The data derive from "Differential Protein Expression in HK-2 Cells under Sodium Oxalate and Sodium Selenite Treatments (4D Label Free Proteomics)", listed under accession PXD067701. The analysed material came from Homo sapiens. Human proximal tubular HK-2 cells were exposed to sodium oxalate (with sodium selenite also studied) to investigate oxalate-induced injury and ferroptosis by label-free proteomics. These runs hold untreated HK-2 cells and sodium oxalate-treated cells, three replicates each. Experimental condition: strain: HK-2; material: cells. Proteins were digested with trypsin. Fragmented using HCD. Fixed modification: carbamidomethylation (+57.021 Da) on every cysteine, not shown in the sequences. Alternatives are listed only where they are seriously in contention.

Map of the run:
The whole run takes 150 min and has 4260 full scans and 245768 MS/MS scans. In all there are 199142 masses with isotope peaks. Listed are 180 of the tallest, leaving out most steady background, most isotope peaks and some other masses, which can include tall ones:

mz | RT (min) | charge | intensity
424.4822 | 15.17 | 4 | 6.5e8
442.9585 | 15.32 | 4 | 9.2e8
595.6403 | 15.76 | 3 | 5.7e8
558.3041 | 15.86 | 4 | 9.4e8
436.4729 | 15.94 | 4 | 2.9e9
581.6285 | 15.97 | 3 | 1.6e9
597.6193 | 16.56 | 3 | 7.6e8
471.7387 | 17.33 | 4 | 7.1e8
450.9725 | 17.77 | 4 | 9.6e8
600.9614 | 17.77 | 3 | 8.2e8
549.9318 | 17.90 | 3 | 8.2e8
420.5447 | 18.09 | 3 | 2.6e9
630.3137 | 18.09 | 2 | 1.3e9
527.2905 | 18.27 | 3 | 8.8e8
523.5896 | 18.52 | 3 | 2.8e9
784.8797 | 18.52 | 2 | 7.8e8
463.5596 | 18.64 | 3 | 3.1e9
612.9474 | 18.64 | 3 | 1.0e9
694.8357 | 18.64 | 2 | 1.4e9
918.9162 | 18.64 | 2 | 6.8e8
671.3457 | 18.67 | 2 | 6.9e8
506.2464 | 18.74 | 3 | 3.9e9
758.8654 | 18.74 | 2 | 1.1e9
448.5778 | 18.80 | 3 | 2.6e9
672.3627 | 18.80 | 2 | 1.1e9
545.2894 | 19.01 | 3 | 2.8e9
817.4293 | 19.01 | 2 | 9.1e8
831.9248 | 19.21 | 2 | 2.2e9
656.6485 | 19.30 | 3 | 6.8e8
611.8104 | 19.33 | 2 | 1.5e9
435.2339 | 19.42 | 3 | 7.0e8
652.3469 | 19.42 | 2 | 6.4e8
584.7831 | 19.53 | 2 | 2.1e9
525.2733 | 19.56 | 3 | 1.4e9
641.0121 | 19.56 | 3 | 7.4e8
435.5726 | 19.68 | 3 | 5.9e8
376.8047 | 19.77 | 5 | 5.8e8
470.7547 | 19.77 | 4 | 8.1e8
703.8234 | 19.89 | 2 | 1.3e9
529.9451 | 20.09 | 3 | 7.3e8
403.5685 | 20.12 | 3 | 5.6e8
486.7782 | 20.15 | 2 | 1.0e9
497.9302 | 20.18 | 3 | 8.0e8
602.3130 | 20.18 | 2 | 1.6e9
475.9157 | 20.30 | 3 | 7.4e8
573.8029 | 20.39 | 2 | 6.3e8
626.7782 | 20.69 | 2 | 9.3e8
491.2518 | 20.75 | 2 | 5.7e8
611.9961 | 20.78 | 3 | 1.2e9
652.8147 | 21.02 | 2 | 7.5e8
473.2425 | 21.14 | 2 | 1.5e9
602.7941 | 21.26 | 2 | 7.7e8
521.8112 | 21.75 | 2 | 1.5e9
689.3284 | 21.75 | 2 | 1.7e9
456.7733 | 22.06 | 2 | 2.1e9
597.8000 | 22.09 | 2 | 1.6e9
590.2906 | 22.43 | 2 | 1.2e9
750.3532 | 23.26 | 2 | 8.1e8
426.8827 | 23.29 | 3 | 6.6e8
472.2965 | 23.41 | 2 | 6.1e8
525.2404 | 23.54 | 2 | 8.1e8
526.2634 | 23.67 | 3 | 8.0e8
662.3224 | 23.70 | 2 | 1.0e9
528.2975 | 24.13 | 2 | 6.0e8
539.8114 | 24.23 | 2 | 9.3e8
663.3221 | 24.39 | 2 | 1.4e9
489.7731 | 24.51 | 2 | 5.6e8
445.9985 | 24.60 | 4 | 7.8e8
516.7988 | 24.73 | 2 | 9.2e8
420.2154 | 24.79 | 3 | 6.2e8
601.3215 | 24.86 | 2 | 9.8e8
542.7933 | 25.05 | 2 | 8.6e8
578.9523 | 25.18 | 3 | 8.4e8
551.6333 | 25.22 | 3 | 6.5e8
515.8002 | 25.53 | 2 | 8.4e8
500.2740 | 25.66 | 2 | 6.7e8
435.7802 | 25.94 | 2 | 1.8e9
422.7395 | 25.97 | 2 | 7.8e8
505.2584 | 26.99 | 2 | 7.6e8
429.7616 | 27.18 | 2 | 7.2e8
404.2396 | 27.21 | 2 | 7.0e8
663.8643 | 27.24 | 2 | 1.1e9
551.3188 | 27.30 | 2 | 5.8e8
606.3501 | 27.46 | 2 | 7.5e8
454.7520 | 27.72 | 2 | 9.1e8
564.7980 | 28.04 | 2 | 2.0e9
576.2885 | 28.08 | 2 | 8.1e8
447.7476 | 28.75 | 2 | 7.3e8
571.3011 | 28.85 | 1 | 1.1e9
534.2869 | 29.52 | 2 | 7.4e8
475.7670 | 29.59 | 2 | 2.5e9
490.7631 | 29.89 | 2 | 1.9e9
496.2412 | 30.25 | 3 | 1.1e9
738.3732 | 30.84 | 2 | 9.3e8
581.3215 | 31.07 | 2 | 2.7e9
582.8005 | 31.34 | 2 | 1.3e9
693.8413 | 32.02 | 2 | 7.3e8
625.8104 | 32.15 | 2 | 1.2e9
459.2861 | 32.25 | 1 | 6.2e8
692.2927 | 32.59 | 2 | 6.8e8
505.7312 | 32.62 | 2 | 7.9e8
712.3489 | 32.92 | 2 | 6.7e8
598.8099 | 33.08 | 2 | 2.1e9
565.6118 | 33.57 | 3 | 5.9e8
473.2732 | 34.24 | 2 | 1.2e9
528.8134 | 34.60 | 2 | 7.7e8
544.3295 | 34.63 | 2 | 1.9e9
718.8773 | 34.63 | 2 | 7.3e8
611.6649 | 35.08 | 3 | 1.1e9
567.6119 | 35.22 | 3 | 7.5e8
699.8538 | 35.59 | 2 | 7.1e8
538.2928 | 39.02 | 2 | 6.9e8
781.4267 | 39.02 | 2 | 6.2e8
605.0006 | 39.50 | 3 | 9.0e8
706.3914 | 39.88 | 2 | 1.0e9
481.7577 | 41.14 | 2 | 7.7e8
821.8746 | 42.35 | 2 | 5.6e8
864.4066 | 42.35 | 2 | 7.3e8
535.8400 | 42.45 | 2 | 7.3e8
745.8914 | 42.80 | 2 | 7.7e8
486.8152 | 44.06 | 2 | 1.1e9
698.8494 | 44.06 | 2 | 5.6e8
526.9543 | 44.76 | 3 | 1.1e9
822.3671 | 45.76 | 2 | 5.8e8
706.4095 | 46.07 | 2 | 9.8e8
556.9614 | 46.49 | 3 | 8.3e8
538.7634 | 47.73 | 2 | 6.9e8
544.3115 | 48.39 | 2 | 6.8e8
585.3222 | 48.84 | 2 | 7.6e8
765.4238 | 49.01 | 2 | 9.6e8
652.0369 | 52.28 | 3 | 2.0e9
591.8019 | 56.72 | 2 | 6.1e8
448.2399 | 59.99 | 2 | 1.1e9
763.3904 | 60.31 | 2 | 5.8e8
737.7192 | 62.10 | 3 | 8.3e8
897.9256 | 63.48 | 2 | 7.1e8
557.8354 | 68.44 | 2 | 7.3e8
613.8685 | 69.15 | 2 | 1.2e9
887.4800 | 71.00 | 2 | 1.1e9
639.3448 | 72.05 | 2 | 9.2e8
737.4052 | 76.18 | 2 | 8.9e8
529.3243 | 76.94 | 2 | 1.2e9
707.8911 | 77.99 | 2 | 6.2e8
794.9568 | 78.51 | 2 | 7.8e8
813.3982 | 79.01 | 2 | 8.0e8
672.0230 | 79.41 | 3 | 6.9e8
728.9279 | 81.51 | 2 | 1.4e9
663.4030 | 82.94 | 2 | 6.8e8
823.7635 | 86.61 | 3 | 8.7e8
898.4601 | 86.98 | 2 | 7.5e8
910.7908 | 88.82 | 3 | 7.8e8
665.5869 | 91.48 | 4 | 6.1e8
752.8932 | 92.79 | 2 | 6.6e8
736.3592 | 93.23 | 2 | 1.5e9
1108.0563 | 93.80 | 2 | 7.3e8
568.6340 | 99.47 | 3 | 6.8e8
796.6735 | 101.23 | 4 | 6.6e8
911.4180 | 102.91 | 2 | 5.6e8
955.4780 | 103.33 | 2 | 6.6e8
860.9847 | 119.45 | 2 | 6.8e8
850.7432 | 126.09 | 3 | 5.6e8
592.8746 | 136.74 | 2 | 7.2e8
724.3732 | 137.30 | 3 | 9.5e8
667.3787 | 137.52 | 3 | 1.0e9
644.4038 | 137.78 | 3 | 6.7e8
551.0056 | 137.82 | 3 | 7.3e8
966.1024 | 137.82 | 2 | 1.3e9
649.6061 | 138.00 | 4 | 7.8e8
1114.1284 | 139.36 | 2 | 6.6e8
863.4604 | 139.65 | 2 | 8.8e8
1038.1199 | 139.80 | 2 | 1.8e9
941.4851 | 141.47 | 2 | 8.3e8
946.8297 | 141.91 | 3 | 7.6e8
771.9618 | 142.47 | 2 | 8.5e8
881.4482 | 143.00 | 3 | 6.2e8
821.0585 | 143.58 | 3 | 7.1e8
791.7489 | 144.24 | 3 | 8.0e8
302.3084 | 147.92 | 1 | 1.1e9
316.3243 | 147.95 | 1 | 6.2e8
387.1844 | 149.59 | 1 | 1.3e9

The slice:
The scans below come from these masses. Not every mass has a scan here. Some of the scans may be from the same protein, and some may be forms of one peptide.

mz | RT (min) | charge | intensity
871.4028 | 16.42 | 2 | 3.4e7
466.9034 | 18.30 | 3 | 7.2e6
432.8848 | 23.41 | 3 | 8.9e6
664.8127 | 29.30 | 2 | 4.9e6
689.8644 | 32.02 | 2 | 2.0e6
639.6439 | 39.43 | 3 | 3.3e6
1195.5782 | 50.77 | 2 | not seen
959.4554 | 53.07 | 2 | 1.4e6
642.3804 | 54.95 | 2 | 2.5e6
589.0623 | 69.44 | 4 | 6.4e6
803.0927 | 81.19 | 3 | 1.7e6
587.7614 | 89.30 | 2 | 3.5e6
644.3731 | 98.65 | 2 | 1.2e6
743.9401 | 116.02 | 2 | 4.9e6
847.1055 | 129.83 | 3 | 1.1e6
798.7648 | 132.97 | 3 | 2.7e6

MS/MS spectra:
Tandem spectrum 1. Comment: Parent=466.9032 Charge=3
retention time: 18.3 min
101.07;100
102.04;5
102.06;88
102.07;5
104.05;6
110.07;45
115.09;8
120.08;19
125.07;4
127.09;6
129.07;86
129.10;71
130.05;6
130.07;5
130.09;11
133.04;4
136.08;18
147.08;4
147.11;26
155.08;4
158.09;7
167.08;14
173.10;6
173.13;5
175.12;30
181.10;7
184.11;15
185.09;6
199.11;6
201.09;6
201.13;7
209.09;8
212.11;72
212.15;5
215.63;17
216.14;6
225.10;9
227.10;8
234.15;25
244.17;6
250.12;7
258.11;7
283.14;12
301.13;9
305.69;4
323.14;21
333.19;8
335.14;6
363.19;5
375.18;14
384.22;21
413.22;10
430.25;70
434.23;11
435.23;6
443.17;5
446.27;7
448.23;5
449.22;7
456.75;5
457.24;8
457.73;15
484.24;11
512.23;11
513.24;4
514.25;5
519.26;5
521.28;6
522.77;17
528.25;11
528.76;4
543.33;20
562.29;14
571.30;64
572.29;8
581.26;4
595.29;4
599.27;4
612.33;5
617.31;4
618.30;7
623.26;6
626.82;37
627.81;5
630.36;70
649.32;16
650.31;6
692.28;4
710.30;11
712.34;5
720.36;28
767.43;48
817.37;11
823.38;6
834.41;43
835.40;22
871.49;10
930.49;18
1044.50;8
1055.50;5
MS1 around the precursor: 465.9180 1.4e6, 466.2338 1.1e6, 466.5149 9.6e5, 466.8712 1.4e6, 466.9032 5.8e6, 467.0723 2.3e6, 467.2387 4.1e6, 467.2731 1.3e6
Candidate: GAEPNYHSLPSAR
Assignment confidence: 99%
Protein: Ragulator complex protein LAMTOR1 (LAMTOR1, Q6IAA8)
Assignments:
175.12 → y1
333.19 → y3
430.25 → y4
215.63 → y4++
543.33 → y5
630.36 → y6
767.43 → y7
384.22 → y7++
930.49 → y8
522.77 → y9++
571.30 → y10++
129.07 → b2
258.11 → b3
158.09 → y1-NH3
413.22 → y4-NH3
456.75 → y8-H2O++
457.24 → y8-NH3++
514.25 → y9-NH3++
562.29 → y10-H2O++
626.82 → y11-H2O++
101.07 → a2
167.08 → internal PS-H2O
173.13 → internal SL-CO
184.11 → internal PN-CO
185.09 → internal PS
199.11 → internal EP-CO
201.09 → internal AE
201.13 → internal SL
209.09 → internal EP-H2O
212.11 → internal PN
225.10 → internal HS
227.10 → internal EP
301.13 → internal YH
512.23 → internal PNYH
599.27 → internal PNYHS
102.06 → E immonium
110.07 → H immonium
136.08 → Y immonium
130.07 → b2 isotope

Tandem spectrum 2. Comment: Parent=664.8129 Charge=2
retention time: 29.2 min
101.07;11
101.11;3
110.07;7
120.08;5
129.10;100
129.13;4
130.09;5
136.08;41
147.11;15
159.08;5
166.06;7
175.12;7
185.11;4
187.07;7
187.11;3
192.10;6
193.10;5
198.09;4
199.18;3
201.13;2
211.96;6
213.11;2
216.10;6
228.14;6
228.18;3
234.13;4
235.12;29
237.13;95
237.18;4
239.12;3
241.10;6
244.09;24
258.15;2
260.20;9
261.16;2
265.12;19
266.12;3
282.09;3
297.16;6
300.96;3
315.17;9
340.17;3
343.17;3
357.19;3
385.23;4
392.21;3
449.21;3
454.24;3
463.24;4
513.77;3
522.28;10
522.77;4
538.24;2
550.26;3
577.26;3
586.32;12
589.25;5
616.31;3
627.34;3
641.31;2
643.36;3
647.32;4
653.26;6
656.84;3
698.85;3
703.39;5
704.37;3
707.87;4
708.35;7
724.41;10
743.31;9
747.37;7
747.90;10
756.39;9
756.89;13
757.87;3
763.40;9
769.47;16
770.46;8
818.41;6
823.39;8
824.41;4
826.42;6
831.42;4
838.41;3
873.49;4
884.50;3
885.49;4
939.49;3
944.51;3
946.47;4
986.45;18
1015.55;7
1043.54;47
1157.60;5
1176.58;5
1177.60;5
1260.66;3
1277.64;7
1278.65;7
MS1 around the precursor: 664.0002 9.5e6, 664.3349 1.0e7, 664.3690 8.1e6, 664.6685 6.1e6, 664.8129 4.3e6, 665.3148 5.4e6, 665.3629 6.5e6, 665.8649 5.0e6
Candidate: DAGVYSCIAMNK
Assignment confidence: 85%
Protein: Amphoterin-induced protein 2 (AMIGO2, Q86SJ2)
Assignments:
147.11 → y1
261.16 → y2
392.21 → y3
463.24 → y4
823.39 → y7
986.45 → y8
187.07 → b2
244.09 → b3
343.17 → b4
129.10 → y1-H2O
130.09 → y1-NH3
159.08 → a2
216.10 → a3
315.17 → a4
101.11 → K immonium
136.08 → Y immonium

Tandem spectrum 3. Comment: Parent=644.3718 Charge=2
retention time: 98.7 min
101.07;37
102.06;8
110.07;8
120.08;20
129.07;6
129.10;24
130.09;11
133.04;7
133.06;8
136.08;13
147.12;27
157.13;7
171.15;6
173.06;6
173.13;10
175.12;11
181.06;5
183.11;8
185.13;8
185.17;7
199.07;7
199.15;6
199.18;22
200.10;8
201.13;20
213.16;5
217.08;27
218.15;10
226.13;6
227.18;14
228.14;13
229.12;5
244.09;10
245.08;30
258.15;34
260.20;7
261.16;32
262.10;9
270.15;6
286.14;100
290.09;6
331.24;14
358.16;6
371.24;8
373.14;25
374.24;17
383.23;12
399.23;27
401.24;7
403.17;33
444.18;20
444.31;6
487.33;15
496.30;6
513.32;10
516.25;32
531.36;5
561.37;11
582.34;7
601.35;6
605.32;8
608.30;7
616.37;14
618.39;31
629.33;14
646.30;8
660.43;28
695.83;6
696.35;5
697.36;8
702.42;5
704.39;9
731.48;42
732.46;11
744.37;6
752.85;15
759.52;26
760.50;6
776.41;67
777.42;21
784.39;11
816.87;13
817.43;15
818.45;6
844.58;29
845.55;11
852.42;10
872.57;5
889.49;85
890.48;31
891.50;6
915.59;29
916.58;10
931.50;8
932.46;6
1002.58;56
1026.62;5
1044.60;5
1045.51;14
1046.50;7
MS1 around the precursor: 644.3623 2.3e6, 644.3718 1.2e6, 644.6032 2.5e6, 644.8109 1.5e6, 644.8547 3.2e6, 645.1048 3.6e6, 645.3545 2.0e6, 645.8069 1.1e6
Candidate: DEQALLSSILAK
Assignment confidence: 99%
Protein: Ragulator complex protein LAMTOR1 (LAMTOR1, Q6IAA8)
Assignments:
147.12 → y1
218.15 → y2
331.24 → y3
531.36 → y5
618.39 → y6
731.48 → y7
844.58 → y8
915.59 → y9
245.08 → b2
373.14 → b3
444.18 → b4
129.10 → y1-H2O
130.09 → y1-NH3
201.13 → y2-NH3
1026.62 → y10-NH3
513.32 → y10-H2O++
217.08 → a2
401.24 → internal LLSS
101.07 → Q immonium
102.06 → E immonium

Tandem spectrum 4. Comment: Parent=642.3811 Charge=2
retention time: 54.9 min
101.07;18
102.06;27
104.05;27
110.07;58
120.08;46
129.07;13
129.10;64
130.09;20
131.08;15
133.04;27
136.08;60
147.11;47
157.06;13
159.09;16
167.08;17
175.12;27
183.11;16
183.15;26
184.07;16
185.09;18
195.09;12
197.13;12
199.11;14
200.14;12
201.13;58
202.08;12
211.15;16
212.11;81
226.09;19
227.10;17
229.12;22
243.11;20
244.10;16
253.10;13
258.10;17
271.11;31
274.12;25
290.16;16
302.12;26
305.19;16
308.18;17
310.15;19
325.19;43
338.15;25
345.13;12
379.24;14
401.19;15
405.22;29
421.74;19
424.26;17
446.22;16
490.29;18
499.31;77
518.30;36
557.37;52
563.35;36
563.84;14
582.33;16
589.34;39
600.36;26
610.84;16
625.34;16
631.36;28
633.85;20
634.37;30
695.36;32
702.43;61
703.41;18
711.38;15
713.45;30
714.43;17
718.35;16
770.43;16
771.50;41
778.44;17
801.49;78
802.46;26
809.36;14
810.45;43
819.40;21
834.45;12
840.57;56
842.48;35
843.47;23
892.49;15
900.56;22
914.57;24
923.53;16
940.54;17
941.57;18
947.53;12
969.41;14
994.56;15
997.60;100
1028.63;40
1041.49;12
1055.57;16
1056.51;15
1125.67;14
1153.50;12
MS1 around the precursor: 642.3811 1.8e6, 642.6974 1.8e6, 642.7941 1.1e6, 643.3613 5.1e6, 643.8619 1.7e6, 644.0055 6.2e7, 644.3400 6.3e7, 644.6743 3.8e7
Candidate: ASPNIVIALSGNK
Assignment confidence: 99%
Protein: Ras-related protein Rab-5A (RAB5A, P20339)
Assignments:
147.11 → y1
405.22 → y4
518.30 → y5
589.34 → y6
702.43 → y7
801.49 → y8
914.57 → y9
1028.63 → y10
1125.67 → y11
563.35 → y11++
582.33 → b6
129.10 → y1-H2O
130.09 → y1-NH3
131.08 → a2
633.85 → prec-NH3++

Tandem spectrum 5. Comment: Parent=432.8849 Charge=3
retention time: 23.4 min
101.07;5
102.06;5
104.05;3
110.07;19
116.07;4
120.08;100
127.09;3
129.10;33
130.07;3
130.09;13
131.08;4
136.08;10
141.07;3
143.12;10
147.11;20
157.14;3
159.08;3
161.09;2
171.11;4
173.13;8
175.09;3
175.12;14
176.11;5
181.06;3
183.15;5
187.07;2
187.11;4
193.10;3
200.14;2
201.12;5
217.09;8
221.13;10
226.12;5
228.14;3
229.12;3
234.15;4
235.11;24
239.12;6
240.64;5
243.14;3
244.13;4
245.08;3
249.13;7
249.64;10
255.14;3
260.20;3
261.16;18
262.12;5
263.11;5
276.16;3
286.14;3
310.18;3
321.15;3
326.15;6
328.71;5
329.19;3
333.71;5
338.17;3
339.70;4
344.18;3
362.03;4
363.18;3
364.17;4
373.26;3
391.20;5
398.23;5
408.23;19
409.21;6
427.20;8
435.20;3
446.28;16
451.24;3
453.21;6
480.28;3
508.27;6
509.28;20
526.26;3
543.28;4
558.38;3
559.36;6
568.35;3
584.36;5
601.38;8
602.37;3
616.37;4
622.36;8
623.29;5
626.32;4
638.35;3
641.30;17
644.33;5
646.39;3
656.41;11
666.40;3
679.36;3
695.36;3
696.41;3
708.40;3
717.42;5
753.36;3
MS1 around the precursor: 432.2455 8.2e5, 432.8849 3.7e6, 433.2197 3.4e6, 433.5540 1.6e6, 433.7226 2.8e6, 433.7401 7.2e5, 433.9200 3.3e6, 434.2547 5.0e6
Candidate: STHTVDFTFNK
Assignment confidence: 99%
Protein: Integrin beta-5 (ITGB5, P18084)
Assignments:
147.11 → y1
261.16 → y2
131.08 → y2++
408.23 → y3
509.28 → y4
255.14 → y4++
326.15 → b3
427.20 → b4
526.26 → b5
641.30 → b6
321.15 → b6++
129.10 → y1-H2O
130.09 → y1-NH3
244.13 → y2-NH3
391.20 → y3-NH3
753.36 → y6-H2O
508.27 → b5-H2O
623.29 → b6-H2O
161.09 → a2
453.21 → internal HTVD
110.07 → H immonium
120.08 → F immonium

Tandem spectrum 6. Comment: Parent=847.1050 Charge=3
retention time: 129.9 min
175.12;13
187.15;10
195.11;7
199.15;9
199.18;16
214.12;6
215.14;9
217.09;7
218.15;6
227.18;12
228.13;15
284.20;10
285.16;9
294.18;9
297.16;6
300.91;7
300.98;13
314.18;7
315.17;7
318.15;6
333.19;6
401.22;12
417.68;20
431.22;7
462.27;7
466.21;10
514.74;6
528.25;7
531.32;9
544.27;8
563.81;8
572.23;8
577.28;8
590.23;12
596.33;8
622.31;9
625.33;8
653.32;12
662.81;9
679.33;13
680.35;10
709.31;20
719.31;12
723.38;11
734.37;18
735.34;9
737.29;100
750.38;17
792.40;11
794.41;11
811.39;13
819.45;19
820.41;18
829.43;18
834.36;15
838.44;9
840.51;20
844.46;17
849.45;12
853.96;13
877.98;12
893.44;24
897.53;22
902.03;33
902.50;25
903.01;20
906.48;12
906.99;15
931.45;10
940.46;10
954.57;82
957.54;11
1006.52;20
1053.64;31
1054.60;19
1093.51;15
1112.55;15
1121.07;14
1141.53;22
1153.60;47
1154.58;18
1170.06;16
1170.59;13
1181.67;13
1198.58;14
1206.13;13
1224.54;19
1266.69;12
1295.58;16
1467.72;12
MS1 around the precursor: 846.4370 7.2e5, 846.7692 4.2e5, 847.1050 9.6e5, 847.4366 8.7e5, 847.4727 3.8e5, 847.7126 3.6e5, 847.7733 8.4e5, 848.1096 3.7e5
Candidate: HSDSYFPPPLGCGAVGGPVLEALAK
Assignment confidence: 99%
Protein: Zinc finger protein 592 (ZNF592, Q92610)
Assignments:
218.15 → y2
531.32 → y5
840.51 → y8
897.53 → y9
954.57 → y10
1053.64 → y11
1181.67 → y13
590.23 → b5
737.29 → b6
834.36 → b7
417.68 → b7++
466.21 → b8++
1141.53 → b10
1198.58 → b11
844.46 → y18-H2O++
214.12 → internal VGG
228.13 → internal GAV
285.16 → internal GAVG
462.27 → internal PPPLG

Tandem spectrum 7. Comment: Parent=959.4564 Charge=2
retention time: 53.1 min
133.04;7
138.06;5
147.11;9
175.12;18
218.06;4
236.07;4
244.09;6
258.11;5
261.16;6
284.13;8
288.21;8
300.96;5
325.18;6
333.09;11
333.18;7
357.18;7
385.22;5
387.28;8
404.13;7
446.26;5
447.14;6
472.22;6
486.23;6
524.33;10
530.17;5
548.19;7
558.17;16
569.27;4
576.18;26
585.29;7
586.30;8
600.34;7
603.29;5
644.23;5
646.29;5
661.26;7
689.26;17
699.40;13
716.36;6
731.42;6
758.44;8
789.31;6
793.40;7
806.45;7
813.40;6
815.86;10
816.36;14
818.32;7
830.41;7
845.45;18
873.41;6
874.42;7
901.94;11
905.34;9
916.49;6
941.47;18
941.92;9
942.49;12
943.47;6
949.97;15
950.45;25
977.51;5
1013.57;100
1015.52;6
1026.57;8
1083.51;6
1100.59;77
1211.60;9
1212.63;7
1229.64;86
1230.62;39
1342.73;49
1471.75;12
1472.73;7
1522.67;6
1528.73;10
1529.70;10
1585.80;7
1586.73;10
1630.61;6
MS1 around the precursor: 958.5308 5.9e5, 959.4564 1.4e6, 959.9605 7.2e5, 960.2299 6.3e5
Candidate: N(deam)GCGGEIESPASSFHVLR
Assignment confidence: 99%
Protein: Integrin beta-5 (ITGB5, P18084)
Assignments:
175.12 → y1
288.21 → y2
387.28 → y3
524.33 → y4
758.44 → y6
845.45 → y7
916.49 → y8
1013.57 → y9
1100.59 → y10
1229.64 → y11
1342.73 → y12
1471.75 → y13
1585.80 → y15
793.40 → y15++
873.41 → y16++
901.94 → y17++
333.09 → b3
447.14 → b5
576.18 → b6
689.26 → b7
905.34 → b9
815.86 → b16++
1211.60 → y11-H2O
1212.63 → y11-NH3
558.17 → b6-H2O
950.45 → prec-H2O++
244.09 → internal GGE
133.04 → C(cam) immonium
816.36 → b16++ isotope

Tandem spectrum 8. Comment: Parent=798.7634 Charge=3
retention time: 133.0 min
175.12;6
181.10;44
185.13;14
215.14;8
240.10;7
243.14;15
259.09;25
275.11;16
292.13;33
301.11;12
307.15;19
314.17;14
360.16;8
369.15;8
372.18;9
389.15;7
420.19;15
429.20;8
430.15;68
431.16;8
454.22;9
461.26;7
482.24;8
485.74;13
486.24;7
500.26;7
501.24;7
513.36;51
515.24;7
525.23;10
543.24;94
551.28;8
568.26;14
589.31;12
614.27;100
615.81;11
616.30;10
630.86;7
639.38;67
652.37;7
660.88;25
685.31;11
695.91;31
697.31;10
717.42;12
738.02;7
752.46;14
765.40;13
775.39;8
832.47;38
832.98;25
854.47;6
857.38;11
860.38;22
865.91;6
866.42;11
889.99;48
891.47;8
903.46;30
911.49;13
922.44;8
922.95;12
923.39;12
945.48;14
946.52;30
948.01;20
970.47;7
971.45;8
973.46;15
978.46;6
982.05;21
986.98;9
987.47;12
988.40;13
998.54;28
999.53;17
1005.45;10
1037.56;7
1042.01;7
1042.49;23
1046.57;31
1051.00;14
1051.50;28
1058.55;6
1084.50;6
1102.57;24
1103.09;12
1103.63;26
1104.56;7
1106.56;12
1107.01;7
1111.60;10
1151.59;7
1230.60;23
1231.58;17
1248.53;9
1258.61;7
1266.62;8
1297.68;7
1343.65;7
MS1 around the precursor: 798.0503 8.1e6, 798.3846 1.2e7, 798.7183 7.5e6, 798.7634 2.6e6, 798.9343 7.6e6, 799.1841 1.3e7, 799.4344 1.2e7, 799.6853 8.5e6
Candidate: GDESNIAIGM(ox)IAALTQ(deam)KAISAFR
Assignment confidence: 20%
Also possible: LGLSDHEIDRLELQNGRCLR 15%
The fragments do not clearly separate these candidates.
Protein: Fibrous sheath-interacting protein 2 (FSIP2, Q5CZC0), if the peptide is right
Assignments (top candidate):
175.12 → y1
461.26 → y8++
695.91 → y13++
854.47 → y16++
889.99 → y17++
946.52 → y18++
1111.60 → y21++
630.86 → y12-NH3++
1102.57 → y21-H2O++
1103.09 → y21-NH3++

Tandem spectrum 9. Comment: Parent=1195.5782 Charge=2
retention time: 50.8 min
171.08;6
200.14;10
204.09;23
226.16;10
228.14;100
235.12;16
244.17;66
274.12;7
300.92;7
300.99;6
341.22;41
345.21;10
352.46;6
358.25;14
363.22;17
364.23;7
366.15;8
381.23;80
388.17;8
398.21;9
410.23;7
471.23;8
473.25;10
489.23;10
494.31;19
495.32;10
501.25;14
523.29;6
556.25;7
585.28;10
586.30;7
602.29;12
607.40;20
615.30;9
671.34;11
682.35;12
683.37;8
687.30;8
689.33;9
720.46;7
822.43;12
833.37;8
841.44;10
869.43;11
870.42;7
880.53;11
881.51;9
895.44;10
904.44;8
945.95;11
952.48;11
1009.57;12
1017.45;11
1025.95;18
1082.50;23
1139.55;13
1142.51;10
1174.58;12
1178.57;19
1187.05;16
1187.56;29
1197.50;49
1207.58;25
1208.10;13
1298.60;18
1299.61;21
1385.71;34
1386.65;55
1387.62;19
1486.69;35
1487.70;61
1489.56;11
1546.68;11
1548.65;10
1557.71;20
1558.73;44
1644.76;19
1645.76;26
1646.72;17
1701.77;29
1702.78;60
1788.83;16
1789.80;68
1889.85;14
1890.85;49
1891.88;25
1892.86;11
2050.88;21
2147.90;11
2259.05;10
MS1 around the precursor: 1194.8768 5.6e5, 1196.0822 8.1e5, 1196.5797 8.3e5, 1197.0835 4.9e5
Candidate: LNICTSGSATSCEECLLIHPK
Assignment confidence: 99%
Protein: Integrin beta-5 (ITGB5, P18084)
Assignments:
244.17 → y2
381.23 → y3
494.31 → y4
607.40 → y5
720.46 → y6
1009.57 → y8
1298.60 → y10
1486.69 → y12
1557.71 → y13
1644.76 → y14
1701.77 → y15
1788.83 → y16
1889.85 → y17
228.14 → b2
341.22 → b3
501.25 → b4
602.29 → b5
689.33 → b6
833.37 → b8
2259.05 → y20-H2O
585.28 → b5-NH3
200.14 → a2
473.25 → a4
1187.05 → prec-NH3++
364.23 → internal LIH
388.17 → internal NIC
1299.61 → y10 isotope
1645.76 → y14 isotope

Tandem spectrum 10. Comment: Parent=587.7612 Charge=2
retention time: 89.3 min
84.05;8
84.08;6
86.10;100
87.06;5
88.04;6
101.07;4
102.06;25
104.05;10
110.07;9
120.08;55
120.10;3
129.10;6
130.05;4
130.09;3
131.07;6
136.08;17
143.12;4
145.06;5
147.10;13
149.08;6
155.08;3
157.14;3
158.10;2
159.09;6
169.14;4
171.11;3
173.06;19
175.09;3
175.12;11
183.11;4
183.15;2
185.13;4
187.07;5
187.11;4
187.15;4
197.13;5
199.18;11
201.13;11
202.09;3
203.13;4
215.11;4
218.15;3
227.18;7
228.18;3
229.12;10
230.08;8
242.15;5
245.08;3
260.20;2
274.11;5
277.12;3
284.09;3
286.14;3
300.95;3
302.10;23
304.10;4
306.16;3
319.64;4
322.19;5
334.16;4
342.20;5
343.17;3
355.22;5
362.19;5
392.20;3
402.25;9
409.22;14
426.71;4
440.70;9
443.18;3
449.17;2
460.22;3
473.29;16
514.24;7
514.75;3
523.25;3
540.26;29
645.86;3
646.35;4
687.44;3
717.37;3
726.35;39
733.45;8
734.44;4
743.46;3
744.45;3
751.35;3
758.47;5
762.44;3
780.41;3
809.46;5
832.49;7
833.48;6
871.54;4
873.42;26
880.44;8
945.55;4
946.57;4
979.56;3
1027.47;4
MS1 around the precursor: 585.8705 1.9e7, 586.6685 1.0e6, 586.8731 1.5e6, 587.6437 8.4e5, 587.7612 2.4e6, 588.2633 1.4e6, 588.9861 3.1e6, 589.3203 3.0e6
Candidate: DGEFWMSFR
Assignment confidence: 99%
Protein: Calpain-1 catalytic subunit (CAPN1, P07384)
Assignments:
175.12 → y1
322.19 → y2
409.22 → y3
540.26 → y4
726.35 → y5
873.42 → y6
173.06 → b2
302.10 → b3
449.17 → b4
158.10 → y1-NH3
392.20 → y3-NH3
284.09 → b3-H2O
88.04 → a1
145.06 → a2
274.11 → a3
84.05 → E-H2O immonium
102.06 → E immonium
104.05 → M immonium
120.08 → F immonium
159.09 → W immonium

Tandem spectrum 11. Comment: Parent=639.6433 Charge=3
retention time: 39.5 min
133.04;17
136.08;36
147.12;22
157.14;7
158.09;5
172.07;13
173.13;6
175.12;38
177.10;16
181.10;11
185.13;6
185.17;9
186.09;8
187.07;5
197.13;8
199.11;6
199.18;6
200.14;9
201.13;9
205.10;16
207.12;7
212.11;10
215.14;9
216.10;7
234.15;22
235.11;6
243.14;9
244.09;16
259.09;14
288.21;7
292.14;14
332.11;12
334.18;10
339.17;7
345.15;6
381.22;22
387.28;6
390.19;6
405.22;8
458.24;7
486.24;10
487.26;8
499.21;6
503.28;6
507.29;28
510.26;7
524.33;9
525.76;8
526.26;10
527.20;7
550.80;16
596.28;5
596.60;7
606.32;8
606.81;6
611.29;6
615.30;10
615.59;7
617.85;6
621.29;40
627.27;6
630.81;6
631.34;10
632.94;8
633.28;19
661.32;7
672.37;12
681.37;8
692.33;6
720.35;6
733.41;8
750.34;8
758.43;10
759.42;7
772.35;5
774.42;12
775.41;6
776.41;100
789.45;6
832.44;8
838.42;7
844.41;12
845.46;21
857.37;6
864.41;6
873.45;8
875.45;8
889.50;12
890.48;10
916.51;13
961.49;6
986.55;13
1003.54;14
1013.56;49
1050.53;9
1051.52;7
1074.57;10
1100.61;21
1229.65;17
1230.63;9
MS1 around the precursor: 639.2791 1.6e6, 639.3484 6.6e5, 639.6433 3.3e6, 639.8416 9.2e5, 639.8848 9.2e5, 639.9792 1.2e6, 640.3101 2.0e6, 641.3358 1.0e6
Compared with scan 7, this peptide measures about 0.99 Da lighter. Shared peaks include that scan's y2, y3, y4, y6, y7, y9, y10 and y11. Shifted by that mass: that scan's b3 to 332.11.
Candidate: NGCGGEIESPASSFHVLR
Assignment confidence: 99%
Protein: Integrin beta-5 (ITGB5, P18084)
Assignments:
175.12 → y1
288.21 → y2
387.28 → y3
524.33 → y4
758.43 → y6
845.46 → y7
916.51 → y8
1013.56 → y9
507.29 → y9++
1100.61 → y10
550.80 → y10++
1229.65 → y11
172.07 → b2
332.11 → b3
158.09 → y1-NH3
606.32 → y11-H2O++
606.81 → y11-NH3++
864.41 → y16-H2O++
244.09 → internal GGE
133.04 → C(cam) immonium

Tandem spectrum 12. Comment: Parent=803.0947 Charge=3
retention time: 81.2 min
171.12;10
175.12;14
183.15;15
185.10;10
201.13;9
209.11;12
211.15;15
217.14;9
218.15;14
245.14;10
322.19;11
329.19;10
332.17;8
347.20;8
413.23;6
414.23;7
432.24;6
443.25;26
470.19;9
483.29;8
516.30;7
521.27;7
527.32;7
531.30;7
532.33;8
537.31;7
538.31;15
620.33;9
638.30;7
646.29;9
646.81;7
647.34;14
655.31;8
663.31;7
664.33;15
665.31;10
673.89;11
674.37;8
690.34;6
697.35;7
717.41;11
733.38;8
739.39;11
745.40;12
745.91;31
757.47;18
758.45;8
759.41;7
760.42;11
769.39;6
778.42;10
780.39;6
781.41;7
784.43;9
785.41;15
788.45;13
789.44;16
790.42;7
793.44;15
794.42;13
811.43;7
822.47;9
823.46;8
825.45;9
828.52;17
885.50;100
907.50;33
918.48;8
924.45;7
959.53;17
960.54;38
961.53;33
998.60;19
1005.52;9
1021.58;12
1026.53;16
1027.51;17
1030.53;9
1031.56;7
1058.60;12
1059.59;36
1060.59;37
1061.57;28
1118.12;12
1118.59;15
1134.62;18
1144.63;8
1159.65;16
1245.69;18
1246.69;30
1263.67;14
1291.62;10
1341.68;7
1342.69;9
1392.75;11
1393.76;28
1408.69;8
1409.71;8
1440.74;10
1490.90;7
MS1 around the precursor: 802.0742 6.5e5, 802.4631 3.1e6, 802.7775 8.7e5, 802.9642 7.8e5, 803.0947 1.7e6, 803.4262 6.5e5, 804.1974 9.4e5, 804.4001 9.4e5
Candidate: AHLPLGQSNSCGSVLPPSLAAMAK isolated at M+1
Assignment confidence: 90%
Protein: Pleckstrin homology-like domain family B member 2 (PHLDB2, Q86SQ0)
Assignments:
218.15 → y2
788.45 → y8
885.50 → y9
443.25 → y9++
998.60 → y10
209.11 → b2
322.19 → b3
532.33 → b5
717.41 → b7
918.48 → b9
1005.52 → b10
655.31 → b13++
1408.69 → b14
201.13 → y2-NH3
332.17 → y3-NH3
674.37 → y7-NH3
1291.62 → b13-H2O
646.29 → b13-H2O++

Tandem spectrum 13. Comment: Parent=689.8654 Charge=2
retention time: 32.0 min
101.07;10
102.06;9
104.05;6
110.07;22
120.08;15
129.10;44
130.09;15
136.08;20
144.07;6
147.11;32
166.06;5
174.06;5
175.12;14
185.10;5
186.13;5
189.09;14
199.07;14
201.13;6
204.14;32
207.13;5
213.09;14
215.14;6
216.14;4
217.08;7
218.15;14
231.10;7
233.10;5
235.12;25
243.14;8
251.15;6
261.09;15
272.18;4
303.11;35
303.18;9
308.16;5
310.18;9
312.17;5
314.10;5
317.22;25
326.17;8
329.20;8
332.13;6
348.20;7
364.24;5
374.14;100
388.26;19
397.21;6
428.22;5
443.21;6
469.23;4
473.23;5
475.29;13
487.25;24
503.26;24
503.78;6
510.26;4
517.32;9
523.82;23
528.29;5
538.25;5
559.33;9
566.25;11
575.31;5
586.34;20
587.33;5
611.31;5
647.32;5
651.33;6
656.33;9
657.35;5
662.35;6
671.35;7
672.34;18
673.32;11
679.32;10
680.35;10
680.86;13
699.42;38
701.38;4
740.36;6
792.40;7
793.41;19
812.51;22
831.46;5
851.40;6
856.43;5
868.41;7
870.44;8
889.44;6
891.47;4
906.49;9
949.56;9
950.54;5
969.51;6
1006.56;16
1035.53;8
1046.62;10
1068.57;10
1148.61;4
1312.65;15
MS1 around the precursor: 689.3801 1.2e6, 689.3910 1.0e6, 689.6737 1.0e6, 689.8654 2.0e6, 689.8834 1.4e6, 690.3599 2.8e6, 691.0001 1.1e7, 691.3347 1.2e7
Candidate: TEIELKNM(ox)TQR
Assignment confidence: 80%
Protein: Fibrous sheath-interacting protein 2 (FSIP2, Q5CZC0), if the peptide is right
Assignments:
175.12 → y1
303.18 → y2
793.41 → y6
906.49 → y7
1035.53 → y8
231.10 → b2
473.23 → b4
213.09 → b2-H2O
326.17 → b3-H2O
680.86 → prec-H2O++
101.07 → Q immonium
102.06 → E immonium
104.05 → M immonium

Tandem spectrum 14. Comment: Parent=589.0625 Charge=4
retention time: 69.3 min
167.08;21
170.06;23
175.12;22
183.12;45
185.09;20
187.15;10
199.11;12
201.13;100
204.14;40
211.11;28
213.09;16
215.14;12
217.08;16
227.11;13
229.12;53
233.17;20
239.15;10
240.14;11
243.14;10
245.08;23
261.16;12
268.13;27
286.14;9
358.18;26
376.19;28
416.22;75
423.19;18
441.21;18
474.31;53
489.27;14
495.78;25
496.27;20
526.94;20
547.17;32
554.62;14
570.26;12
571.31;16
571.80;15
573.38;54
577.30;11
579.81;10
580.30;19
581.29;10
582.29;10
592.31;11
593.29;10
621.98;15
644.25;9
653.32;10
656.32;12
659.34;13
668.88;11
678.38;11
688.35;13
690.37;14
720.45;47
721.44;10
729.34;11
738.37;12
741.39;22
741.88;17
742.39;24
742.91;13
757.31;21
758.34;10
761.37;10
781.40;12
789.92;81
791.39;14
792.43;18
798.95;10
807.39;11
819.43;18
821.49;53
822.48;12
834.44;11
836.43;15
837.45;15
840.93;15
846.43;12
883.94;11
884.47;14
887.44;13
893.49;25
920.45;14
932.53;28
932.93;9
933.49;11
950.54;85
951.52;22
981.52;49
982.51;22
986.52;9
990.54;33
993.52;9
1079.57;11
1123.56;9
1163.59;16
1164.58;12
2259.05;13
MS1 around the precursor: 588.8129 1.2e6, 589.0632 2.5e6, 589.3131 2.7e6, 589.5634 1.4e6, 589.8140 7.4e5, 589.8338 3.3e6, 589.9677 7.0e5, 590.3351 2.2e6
Candidate: EVFLPSTPGLGMHVEVKDPDGK isolated at M+1
Assignment confidence: 90%
Protein: Transmembrane emp24 domain-containing protein 4 (TMED4, Q7Z7H5)
Assignments:
204.14 → y2
416.22 → y4
659.34 → y6
887.44 → y8
986.52 → y9
1123.56 → y10
656.32 → y12++
741.39 → y14++
789.92 → y15++
526.94 → y15+++
883.94 → y17++
621.98 → y18+++
229.12 → b2
376.19 → b3
489.27 → b4
781.40 → y15-NH3++
211.11 → b2-H2O
358.18 → b3-H2O
201.13 → a2
268.13 → internal PST-H2O
286.14 → internal PST
593.29 → internal PGLGMH

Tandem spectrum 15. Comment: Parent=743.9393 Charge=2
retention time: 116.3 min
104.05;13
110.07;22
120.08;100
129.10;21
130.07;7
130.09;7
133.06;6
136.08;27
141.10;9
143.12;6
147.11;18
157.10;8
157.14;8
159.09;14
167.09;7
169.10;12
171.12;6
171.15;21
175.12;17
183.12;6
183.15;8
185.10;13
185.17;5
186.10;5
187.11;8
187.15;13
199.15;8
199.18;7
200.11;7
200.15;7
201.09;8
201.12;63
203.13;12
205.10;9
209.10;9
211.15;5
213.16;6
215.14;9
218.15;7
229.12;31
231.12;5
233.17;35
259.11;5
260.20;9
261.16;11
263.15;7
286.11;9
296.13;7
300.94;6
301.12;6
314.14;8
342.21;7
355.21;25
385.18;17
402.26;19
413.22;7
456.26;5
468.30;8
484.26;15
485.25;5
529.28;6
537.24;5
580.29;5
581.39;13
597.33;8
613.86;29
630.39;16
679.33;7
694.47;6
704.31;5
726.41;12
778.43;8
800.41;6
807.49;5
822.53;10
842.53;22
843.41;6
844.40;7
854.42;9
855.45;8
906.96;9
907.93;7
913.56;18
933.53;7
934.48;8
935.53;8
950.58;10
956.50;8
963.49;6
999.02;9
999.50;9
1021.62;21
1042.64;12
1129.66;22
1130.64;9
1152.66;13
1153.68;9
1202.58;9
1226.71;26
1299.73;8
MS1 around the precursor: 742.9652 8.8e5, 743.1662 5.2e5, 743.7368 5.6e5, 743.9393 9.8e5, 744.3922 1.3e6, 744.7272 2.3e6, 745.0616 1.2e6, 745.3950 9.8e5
Candidate: LFPSEAVIAEGILK
Assignment confidence: 90%
Protein: Amphoterin-induced protein 2 (AMIGO2, Q86SJ2)
Assignments:
260.20 → y2
630.39 → y6
842.53 → y8
913.56 → y9
1042.64 → y10
1129.66 → y11
1226.71 → y12
613.86 → y12++
261.16 → b2
129.10 → y1-H2O
130.09 → y1-NH3
233.17 → a2
597.33 → internal PSEAVI
120.08 → F immonium

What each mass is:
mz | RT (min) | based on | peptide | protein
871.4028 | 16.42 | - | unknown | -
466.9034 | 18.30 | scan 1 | GAEPNYHSLPSAR | LAMTOR1
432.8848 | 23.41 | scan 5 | STHTVDFTFNK | ITGB5
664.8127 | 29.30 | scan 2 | DAGVYSCIAMNK | AMIGO2
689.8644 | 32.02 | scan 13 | TEIELKNM(ox)TQR (uncertain) | FSIP2, if the peptide is right
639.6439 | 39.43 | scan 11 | NGCGGEIESPASSFHVLR | ITGB5
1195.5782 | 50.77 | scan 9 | LNICTSGSATSCEECLLIHPK | ITGB5
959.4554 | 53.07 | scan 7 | N(deam)GCGGEIESPASSFHVLR | ITGB5
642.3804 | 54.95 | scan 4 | ASPNIVIALSGNK | RAB5A
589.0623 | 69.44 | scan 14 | EVFLPSTPGLGMHVEVKDPDGK isolated at M+1 | TMED4
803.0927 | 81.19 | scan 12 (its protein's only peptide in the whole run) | AHLPLGQSNSCGSVLPPSLAAMAK isolated at M+1 | PHLDB2 (rests on one peptide)
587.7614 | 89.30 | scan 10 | DGEFWMSFR | CAPN1
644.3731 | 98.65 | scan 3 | DEQALLSSILAK | LAMTOR1
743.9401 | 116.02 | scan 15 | LFPSEAVIAEGILK | AMIGO2
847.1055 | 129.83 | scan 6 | HSDSYFPPPLGCGAVGGPVLEALAK | ZNF592
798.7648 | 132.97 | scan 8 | GDESNIAIGM(ox)IAALTQ(deam)KAISAFR (only a guess) | FSIP2, if the peptide is right

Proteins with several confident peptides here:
- Scans 1 and 3: 2 peptides of Ragulator complex protein LAMTOR1 (LAMTOR1, Q6IAA8). These scans cover residues 35-47 and 49-60 of its 161 residues.
- Scans 2 and 15: 2 peptides of Amphoterin-induced protein 2 (AMIGO2, Q86SJ2). These scans cover residues 357-368 and 485-498 of its 522 residues.
- Scans 5, 7, 9 and 11: 3 peptides of Integrin beta-5 (ITGB5, P18084). These scans cover residues 25-45, 73-90 and 779-789 of its 799 residues.